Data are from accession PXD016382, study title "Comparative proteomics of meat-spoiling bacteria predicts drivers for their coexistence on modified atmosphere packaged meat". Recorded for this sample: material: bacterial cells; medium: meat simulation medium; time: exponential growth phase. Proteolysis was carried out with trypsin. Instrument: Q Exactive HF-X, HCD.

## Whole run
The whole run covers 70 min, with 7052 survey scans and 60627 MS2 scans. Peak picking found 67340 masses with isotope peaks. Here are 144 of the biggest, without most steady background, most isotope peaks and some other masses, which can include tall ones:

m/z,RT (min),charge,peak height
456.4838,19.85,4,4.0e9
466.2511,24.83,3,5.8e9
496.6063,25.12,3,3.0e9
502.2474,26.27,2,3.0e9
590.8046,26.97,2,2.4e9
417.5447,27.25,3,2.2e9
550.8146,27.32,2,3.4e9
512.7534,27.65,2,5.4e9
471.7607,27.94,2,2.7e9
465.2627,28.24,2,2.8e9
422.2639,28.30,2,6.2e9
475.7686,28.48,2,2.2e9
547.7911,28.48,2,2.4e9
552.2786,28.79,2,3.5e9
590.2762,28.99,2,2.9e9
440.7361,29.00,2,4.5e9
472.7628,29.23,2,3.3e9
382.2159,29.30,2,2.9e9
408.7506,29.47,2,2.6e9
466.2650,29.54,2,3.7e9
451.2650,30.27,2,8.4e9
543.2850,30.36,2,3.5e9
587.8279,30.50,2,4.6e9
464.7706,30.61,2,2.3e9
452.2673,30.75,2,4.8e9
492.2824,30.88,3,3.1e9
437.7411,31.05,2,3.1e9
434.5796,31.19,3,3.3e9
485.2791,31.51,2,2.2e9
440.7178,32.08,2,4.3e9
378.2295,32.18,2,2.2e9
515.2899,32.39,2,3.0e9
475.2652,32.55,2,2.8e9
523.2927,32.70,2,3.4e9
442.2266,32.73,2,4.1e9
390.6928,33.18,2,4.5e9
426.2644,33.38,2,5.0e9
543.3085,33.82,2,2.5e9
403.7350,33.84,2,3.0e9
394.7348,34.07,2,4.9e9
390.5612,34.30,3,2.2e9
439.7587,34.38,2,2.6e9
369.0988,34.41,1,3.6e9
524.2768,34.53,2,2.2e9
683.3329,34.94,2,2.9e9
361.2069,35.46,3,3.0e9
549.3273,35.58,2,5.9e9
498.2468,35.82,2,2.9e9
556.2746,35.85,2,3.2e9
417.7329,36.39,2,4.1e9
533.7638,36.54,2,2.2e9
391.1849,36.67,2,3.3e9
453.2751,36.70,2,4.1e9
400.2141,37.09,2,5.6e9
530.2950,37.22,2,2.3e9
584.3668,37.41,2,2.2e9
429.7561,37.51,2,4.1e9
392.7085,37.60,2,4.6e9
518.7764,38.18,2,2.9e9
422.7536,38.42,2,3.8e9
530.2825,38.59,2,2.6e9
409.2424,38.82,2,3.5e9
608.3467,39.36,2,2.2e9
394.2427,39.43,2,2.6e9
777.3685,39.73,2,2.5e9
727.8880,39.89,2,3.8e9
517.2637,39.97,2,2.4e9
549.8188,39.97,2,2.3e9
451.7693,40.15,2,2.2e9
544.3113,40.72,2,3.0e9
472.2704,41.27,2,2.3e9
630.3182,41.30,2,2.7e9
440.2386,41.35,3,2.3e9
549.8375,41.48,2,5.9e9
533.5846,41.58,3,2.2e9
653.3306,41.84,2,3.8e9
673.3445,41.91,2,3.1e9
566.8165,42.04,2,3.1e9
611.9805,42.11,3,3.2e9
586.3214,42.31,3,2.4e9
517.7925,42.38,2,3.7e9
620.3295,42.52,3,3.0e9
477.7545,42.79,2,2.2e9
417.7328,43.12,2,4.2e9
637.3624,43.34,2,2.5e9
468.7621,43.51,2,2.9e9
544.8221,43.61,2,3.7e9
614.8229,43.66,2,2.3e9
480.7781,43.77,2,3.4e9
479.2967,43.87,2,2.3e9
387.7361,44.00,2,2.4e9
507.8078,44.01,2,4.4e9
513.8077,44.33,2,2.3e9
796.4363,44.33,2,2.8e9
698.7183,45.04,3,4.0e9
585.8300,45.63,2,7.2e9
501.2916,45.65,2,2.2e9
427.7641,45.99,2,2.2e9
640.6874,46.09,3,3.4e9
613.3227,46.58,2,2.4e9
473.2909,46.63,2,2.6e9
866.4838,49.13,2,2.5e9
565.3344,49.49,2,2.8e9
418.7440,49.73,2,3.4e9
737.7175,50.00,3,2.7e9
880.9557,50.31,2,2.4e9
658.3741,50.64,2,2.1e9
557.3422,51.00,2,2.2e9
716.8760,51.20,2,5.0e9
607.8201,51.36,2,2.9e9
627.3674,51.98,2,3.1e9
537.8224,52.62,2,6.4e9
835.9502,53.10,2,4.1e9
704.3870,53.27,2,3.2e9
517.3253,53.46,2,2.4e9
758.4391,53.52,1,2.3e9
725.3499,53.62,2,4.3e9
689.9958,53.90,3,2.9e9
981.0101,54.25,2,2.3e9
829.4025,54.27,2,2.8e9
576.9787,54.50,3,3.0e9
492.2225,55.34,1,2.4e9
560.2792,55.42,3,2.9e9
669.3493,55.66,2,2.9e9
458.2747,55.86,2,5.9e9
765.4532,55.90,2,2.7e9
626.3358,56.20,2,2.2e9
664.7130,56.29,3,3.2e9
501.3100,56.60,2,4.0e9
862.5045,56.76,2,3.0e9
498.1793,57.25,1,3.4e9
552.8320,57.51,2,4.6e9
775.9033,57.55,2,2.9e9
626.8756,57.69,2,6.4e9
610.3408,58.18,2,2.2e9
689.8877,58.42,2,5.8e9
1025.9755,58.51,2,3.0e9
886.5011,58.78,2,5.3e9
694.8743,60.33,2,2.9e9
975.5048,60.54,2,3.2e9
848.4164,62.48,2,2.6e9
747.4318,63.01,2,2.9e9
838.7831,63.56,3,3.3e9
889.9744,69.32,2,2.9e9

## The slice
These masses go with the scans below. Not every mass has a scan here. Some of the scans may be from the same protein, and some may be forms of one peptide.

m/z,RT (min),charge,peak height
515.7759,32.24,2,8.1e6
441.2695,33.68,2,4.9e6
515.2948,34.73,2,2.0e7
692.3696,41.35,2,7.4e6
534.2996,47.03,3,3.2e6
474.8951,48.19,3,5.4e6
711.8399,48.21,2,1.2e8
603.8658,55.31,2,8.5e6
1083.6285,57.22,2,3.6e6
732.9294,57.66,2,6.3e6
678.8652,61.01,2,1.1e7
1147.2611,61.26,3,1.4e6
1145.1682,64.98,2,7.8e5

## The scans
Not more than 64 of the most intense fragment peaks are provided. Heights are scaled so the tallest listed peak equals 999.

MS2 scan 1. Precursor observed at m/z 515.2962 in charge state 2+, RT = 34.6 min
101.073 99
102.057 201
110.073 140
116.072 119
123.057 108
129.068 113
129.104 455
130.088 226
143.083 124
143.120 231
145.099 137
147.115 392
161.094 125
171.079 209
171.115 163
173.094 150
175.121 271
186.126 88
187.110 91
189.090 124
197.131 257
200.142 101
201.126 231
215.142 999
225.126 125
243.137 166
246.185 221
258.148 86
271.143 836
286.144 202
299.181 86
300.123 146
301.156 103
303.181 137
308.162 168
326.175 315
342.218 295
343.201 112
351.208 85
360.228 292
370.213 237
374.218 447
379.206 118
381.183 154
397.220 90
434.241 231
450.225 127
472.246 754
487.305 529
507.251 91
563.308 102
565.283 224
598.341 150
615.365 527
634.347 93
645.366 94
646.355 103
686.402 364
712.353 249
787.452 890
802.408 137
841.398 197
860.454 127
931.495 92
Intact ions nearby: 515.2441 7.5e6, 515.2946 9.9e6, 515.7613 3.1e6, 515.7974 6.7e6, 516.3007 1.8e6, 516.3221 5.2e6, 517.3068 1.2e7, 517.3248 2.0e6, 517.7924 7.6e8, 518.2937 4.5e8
Explained peaks: 101.07 -> imm Q, 102.06 -> a1, 175.12 -> y1, 215.14 -> a2, 225.13 -> b2-H2O, 243.14 -> b2, 301.16 -> internal TAQ, 303.18 -> y2, 326.18 -> b3-H2O, 374.22 -> y3, 487.31 -> y4, 598.34 -> y5-NH3, 615.37 -> y5, 686.40 -> y6, 787.45 -> y7
Rank 1: EITAQLAQR [confident]
From: Nicotinamide riboside transporter PnuC (pnuC, A0AB35FX61)

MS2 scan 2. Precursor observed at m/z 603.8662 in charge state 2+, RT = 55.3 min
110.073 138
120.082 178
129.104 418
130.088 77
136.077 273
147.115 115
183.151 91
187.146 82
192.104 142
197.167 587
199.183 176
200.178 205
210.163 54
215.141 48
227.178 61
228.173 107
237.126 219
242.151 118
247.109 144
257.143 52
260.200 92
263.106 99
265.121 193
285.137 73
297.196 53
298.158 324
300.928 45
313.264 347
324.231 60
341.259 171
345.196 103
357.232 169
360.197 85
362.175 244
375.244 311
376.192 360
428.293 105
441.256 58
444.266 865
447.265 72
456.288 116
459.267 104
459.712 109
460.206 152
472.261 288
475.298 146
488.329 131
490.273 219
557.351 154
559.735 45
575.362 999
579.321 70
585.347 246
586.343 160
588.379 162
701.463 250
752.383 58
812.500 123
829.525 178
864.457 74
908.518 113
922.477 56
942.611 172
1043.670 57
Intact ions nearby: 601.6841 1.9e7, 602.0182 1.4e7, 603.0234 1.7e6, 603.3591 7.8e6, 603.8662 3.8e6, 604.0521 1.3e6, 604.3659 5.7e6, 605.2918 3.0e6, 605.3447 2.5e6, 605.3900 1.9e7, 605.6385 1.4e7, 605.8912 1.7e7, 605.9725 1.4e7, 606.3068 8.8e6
Explained peaks: 129.10 -> y1-H2O, 130.09 -> y1-NH3, 136.08 -> imm Y, 147.12 -> y1, 237.13 -> a2, 247.11 -> b2-H2O, 260.20 -> y2, 265.12 -> b2, 360.20 -> b3-H2O, 475.30 -> y4, 588.38 -> y5, 701.46 -> y6, 812.50 -> y7-NH3, 829.53 -> y7, 942.61 -> y8
Rank 1: YTIQLLSQLK [confident]
From: Response regulator transcription factor (KIJ12_05880, A0A9Q3SXI2)

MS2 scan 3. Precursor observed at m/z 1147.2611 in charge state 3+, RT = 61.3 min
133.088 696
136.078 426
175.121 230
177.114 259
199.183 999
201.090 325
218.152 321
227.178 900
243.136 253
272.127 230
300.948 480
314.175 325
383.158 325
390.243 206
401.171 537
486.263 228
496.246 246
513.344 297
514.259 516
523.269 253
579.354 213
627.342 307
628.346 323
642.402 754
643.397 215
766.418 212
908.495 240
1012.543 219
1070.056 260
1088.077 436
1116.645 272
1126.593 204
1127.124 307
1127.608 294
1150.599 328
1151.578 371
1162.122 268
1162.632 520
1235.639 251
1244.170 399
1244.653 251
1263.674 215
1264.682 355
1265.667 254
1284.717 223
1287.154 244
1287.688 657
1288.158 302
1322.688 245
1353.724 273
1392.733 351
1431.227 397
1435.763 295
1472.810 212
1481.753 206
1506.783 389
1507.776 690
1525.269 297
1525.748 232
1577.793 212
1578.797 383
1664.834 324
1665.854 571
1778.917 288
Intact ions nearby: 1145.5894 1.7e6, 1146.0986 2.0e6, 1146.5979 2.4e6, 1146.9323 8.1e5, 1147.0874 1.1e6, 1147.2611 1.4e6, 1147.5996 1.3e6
Explained peaks: 136.08 -> imm Y, 175.12 -> y1, 199.18 -> a2, 227.18 -> b2, 390.24 -> b3, 642.40 -> y6, 1012.54 -> y18++, 1070.06 -> y19++, 1126.59 -> y20++, 1162.12 -> y21++, 1162.63 -> y21++ M+1, 1287.15 -> y23++, 1322.69 -> y24++
Rank 1: IIYSTSEASYALDAYETSPIDYITKPISAVR isolated at M+2 [probable]
From: Response regulator transcription factor (KIJ12_05880, A0A9Q3SXI2)

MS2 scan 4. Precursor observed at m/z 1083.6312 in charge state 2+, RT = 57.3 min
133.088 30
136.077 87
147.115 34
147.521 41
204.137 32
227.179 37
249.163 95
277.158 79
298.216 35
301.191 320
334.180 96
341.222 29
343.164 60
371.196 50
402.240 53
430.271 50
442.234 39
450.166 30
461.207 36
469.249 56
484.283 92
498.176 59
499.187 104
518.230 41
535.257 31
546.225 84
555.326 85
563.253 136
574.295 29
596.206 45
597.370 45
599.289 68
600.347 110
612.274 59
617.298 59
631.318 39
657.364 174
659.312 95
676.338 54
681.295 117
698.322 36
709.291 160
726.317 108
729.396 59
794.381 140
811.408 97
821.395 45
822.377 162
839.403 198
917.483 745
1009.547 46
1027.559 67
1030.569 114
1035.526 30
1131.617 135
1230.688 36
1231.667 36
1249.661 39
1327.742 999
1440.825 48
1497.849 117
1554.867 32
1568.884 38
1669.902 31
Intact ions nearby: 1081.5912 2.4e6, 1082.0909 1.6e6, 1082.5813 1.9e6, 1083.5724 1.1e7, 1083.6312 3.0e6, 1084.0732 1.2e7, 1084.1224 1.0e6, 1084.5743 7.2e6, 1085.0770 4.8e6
Explained peaks: 147.12 -> y1, 227.18 -> b2, 298.22 -> b3, 430.27 -> y4, 484.28 -> b5, 597.37 -> b6, 729.40 -> y7, 1497.85 -> y15, 1568.88 -> y16
Rank 1: LIAADIAPLSGSITIGNQPVSK isolated at M+1 [probable]
From: Thiol reductant ABC exporter subunit CydC (cydC, A0AB35G0S3)

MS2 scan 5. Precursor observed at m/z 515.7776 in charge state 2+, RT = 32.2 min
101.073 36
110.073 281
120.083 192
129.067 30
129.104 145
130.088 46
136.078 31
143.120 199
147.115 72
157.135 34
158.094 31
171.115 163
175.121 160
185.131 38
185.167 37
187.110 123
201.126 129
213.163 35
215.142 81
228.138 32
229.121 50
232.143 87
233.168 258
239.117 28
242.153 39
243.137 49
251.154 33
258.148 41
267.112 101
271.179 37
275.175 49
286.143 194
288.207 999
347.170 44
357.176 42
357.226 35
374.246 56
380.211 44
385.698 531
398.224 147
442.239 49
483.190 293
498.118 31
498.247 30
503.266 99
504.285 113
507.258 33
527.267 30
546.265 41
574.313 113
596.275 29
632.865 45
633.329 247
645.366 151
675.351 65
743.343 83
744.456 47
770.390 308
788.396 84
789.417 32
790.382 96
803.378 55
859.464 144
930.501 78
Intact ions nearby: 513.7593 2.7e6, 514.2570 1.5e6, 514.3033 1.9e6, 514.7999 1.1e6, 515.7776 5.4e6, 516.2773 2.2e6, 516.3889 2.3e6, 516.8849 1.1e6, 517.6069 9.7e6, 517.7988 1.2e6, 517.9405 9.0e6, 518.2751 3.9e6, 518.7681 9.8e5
Explained peaks: 110.07 -> imm H, 120.08 -> imm F, 158.09 -> y1-NH3, 175.12 -> y1, 201.13 -> internal DI-CO, 229.12 -> internal DI, 233.17 -> a2, 239.12 -> internal HE-CO, 251.15 -> internal IH, 267.11 -> internal HE, 271.18 -> y2-NH3, 288.21 -> y2, 380.21 -> b3-H2O, 385.70 -> y6++, 398.22 -> b3, 442.24 -> y7++, 483.19 -> internal HETD, 504.29 -> y4, 507.26 -> precursor-NH3++, 527.27 -> b4, 633.33 -> y5, 743.34 -> b6, 770.39 -> y6
Rank 1: FIHETDIR [confident]
From: Nicotinamide riboside transporter PnuC (pnuC, A0AB35FX61)
Likely interfering peptide: VADVAAEVQK/2 at m/z 515.29, with 147.12 -> y1, 171.12 -> b2, 275.18 -> y2, 286.14 -> b3, 374.25 -> y3, 645.37 -> y6, 859.46 -> y8, 930.50 -> y9

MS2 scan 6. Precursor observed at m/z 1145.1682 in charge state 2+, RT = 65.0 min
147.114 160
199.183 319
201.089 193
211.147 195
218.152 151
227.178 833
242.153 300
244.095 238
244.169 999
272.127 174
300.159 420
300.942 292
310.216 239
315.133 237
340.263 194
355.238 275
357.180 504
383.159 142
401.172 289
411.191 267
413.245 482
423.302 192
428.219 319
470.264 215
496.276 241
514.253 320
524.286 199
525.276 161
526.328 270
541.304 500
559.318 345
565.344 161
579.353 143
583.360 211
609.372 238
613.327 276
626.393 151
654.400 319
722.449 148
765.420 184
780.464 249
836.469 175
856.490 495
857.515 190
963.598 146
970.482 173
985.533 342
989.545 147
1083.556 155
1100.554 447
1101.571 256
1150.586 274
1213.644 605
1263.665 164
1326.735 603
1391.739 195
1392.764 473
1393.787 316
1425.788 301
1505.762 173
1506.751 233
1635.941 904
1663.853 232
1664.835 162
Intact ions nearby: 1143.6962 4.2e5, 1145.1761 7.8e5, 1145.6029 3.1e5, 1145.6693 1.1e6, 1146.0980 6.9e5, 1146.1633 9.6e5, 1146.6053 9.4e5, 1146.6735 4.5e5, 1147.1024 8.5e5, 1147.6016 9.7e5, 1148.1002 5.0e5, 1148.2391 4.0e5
Explained peaks: 147.11 -> y1, 199.18 -> a2, 227.18 -> b2, 244.17 -> y2, 310.22 -> internal PIV, 315.13 -> internal QDA, 340.26 -> b3, 355.24 -> internal LLQ, 357.18 -> internal LQD, 423.30 -> internal PIVI, 428.22 -> internal LQDA, 470.26 -> internal LLQD, 541.30 -> y5-H2O, 559.32 -> y5, 565.34 -> b5-H2O, 583.36 -> b5, 613.33 -> internal PTVSLD, 856.49 -> y8, 963.60 -> b9, 985.53 -> y9, 1100.55 -> y10, 1213.64 -> y11, 1326.74 -> y12, 1425.79 -> y13, 1635.94 -> y15
Rank 1: ILLQDAPIVILDEPTVSLDPK [confident]
From: Thiol reductant ABC exporter subunit CydC (cydC, A0AB35G0S3)

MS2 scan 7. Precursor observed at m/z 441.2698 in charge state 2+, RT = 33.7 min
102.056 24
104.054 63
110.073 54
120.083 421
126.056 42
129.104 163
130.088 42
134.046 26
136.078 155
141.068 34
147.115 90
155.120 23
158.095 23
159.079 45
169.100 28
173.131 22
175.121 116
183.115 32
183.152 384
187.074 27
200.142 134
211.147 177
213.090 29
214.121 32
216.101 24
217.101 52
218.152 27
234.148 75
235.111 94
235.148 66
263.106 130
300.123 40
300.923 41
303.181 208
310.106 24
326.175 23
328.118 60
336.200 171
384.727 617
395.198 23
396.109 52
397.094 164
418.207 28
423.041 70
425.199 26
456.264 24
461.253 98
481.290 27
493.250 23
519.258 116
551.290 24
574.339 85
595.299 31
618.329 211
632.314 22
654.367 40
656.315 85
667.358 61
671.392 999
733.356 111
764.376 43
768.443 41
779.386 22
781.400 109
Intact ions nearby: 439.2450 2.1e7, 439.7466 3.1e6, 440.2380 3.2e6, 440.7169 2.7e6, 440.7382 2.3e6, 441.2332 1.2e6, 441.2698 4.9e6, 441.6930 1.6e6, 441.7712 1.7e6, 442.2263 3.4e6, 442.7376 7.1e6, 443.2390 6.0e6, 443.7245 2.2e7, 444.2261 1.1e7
Explained peaks: 158.10 -> y1-NH3, 175.12 -> y1, 183.15 -> a2, 211.15 -> b2, 216.10 -> internal SQ, 336.20 -> y6++, 384.73 -> y7++, 461.25 -> y4, 574.34 -> y5, 654.37 -> y6-NH3, 671.39 -> y6, 768.44 -> y7
Rank 1: LPPISQAR [confident]
From: Response regulator transcription factor (KIJ12_05880, A0A9Q3SXI2)

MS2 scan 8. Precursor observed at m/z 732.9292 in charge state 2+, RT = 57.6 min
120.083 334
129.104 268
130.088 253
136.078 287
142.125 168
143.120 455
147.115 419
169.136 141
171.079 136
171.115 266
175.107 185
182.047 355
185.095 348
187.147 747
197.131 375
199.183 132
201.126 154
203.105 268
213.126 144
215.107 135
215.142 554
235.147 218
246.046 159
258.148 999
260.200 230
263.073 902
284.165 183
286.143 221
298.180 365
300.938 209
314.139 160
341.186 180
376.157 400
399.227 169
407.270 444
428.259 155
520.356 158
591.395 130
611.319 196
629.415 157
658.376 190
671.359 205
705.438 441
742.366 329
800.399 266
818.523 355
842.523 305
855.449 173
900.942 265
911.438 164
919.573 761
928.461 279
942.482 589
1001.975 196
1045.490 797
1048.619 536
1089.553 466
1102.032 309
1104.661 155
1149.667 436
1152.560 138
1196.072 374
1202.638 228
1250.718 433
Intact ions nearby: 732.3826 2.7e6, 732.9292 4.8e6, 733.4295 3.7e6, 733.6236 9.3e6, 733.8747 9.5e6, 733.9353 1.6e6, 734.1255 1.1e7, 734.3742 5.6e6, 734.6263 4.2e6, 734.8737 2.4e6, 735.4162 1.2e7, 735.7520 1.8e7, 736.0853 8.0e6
Explained peaks: 120.08 -> imm F, 129.10 -> y1-H2O, 130.09 -> y1-NH3, 147.12 -> y1, 187.15 -> a2, 197.13 -> b2-H2O, 215.14 -> b2, 260.20 -> y2, 298.18 -> b3-H2O, 399.23 -> b4-H2O, 407.27 -> y3, 520.36 -> y4, 591.40 -> y5, 705.44 -> y6, 818.52 -> y7, 919.57 -> y8, 1048.62 -> y9, 1149.67 -> y10, 1250.72 -> y11
Rank 1: LTTTETINALFIK [confident]
From: Response regulator transcription factor (KIJ12_05880, A0A9Q3SXI2)
Likely interfering peptide: SGLLGISTISSDMRDLEEVQETNTHAK/4 at m/z 733.62, with 258.15 -> b3, 428.26 -> b5, 671.36 -> y6, 800.40 -> y7, 928.46 -> y8

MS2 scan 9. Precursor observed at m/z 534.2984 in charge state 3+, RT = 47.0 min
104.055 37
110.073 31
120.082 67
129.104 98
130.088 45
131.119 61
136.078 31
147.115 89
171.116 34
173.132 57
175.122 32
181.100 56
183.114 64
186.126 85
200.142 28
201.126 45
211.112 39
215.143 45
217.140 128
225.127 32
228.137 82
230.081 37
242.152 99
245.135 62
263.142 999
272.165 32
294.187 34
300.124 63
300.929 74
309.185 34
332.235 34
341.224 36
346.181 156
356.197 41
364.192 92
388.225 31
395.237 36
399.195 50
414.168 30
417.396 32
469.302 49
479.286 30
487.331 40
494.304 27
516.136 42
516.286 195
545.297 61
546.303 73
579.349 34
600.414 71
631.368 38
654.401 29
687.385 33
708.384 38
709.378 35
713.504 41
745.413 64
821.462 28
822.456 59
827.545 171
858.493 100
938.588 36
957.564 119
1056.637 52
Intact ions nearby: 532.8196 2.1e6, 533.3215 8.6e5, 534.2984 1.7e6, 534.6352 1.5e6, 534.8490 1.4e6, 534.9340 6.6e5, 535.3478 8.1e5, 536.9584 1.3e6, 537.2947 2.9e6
Explained peaks: 110.07 -> imm H, 120.08 -> imm F, 129.10 -> y1-H2O, 130.09 -> y1-NH3, 147.12 -> y1, 200.14 -> a2, 211.11 -> b2-NH3, 228.14 -> b2, 294.19 -> y2, 395.24 -> y3, 479.29 -> y8++, 494.30 -> y4, 545.30 -> b10-H2O++, 579.35 -> y10++, 631.37 -> y5, 687.39 -> y12++, 745.41 -> y6, 858.49 -> y7, 957.56 -> y8, 1056.64 -> y9
Rank 1: LNDTTVVLNHVTFK [probable]
From: Thiol reductant ABC exporter subunit CydC (cydC, A0AB35G0S3)

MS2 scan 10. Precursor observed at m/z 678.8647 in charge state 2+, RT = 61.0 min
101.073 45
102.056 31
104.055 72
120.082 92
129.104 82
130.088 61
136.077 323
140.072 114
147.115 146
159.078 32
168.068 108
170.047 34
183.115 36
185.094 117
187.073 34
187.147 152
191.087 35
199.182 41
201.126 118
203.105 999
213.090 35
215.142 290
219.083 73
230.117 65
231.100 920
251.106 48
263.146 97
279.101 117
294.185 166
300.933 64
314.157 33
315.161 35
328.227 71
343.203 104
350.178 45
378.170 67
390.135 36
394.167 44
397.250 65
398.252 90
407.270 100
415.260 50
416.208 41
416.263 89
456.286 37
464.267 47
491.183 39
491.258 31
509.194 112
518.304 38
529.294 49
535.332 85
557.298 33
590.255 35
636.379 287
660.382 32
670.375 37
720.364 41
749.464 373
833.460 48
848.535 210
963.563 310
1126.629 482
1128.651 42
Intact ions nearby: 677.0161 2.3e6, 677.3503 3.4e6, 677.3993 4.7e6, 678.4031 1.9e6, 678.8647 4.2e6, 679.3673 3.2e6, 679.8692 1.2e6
Explained peaks: 101.07 -> imm Q, 102.06 -> imm E, 120.08 -> imm F, 129.10 -> y1-H2O, 130.09 -> y1-NH3, 136.08 -> imm Y, 147.12 -> y1, 187.15 -> internal LT-CO, 203.11 -> a2, 213.09 -> b2-H2O, 215.14 -> internal LT, 230.12 -> internal TQ, 231.10 -> b2, 251.11 -> internal YD-CO, 279.10 -> internal YD, 294.19 -> y2, 343.20 -> internal LTQ, 378.17 -> internal YDV, 394.17 -> b3, 407.27 -> y3, 456.29 -> internal LTQI, 491.18 -> b4-H2O, 491.26 -> internal YDVL, 509.19 -> b4, 518.30 -> y4-NH3, 535.33 -> y4, 590.26 -> b5-H2O, 636.38 -> y5, 749.46 -> y6, 848.54 -> y7, 963.56 -> y8, 1126.63 -> y9
Rank 1: TEYDVLTQIFK [confident]
From: Thiol reductant ABC exporter subunit CydC (cydC, A0AB35G0S3)

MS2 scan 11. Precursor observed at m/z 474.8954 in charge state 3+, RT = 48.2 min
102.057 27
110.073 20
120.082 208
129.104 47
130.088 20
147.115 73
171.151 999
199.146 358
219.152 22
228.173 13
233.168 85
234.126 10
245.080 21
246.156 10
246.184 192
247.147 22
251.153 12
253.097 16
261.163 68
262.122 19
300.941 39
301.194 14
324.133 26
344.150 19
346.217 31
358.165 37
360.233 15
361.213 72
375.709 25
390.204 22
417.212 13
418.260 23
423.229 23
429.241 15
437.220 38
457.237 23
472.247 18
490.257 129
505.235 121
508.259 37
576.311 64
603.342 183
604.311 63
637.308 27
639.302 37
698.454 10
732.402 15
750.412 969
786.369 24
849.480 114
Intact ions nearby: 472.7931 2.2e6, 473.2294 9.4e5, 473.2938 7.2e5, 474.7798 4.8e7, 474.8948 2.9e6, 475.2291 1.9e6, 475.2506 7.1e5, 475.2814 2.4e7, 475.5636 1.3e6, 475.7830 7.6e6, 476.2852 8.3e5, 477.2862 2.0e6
Explained peaks: 102.06 -> imm E, 110.07 -> imm H, 120.08 -> imm F, 129.10 -> y1-H2O, 130.09 -> y1-NH3, 147.12 -> y1, 253.10 -> b2, 324.13 -> b3, 423.23 -> y3, 437.22 -> b4, 508.26 -> b5, 637.31 -> b6, 639.30 -> y5, 786.37 -> y6
Rank 1: HDALAEFSEFEK [probable]
From: Helix-turn-helix transcriptional regulator (KII88_08650, A0AB35G0Y9)
Likely interfering peptide: VVFLEDVK/2 at m/z 474.78, with 199.15 -> b2, 246.18 -> y2, 346.22 -> b3, 361.21 -> y3, 490.26 -> y4, 603.34 -> y5, 750.41 -> y6, 849.48 -> y7

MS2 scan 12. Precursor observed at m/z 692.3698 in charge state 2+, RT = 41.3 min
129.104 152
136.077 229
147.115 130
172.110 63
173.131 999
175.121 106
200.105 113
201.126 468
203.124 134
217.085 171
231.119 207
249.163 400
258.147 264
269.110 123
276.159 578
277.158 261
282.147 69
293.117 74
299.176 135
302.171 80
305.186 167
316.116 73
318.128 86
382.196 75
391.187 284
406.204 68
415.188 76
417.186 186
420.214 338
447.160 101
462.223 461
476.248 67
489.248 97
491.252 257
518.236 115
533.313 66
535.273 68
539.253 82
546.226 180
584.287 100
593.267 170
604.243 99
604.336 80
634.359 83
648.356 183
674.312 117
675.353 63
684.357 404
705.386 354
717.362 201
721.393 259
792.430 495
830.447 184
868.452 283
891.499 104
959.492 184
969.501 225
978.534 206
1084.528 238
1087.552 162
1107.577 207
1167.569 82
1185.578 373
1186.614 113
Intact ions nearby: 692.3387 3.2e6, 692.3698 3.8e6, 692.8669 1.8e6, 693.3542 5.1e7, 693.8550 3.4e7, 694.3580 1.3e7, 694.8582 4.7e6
Explained peaks: 136.08 -> imm Y, 175.12 -> y1, 249.16 -> a2, 277.16 -> b2, 406.20 -> b3, 533.31 -> y5, 634.36 -> y6, 721.39 -> y7, 792.43 -> y8, 891.50 -> y9, 978.53 -> y10, 1107.58 -> y11
Rank 1: LYESVASTASSIR [confident]
From: Thiol reductant ABC exporter subunit CydC (cydC, A0AB35G0S3)
Likely interfering peptide: QAVQEIIDQEGR/2 at m/z 693.36, with 200.11 -> b2, 299.18 -> b3, 489.25 -> y4, 717.36 -> y6, 830.45 -> y7, 959.49 -> y8, 1087.55 -> y9, 1186.61 -> y10

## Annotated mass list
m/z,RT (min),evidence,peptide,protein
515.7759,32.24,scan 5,FIHETDIR,pnuC
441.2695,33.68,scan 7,LPPISQAR,Response regulator transcription factor (A0A9Q3SXI2)
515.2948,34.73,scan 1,EITAQLAQR,pnuC
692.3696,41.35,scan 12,LYESVASTASSIR,cydC
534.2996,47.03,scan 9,LNDTTVVLNHVTFK,cydC
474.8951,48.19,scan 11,HDALAEFSEFEK,Helix-turn-helix transcriptional regulator (A0AB35G0Y9)
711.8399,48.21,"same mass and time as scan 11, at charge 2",HDALAEFSEFEK,Helix-turn-helix transcriptional regulator (A0AB35G0Y9)
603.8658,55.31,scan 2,YTIQLLSQLK,Response regulator transcription factor (A0A9Q3SXI2)
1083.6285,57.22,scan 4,LIAADIAPLSGSITIGNQPVSK isolated at M+1,cydC
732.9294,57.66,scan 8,LTTTETINALFIK,Response regulator transcription factor (A0A9Q3SXI2)
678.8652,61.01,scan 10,TEYDVLTQIFK,cydC
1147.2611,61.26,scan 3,IIYSTSEASYALDAYETSPIDYITKPISAVR isolated at M+2,Response regulator transcription factor (A0A9Q3SXI2)
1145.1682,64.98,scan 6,ILLQDAPIVILDEPTVSLDPK,cydC

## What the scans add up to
- Scans 1 and 5: 2 peptides of Nicotinamide riboside transporter PnuC (pnuC, A0AB35FX61). These scans cover residues 135-142 and 260-268 of its 271 residues.
- Scans 2, 3, 7 and 8: 4 peptides of Response regulator transcription factor (KIJ12_05880, A0A9Q3SXI2). These scans cover residues 83-113, 173-185 and 217-234 of its 249 residues.
- Scans 4, 6, 9, 10 and 12: 5 peptides of Thiol reductant ABC exporter subunit CydC (cydC, A0AB35G0S3). These scans cover residues 103-115, 334-347, 383-404 and 488-519 of its 576 residues.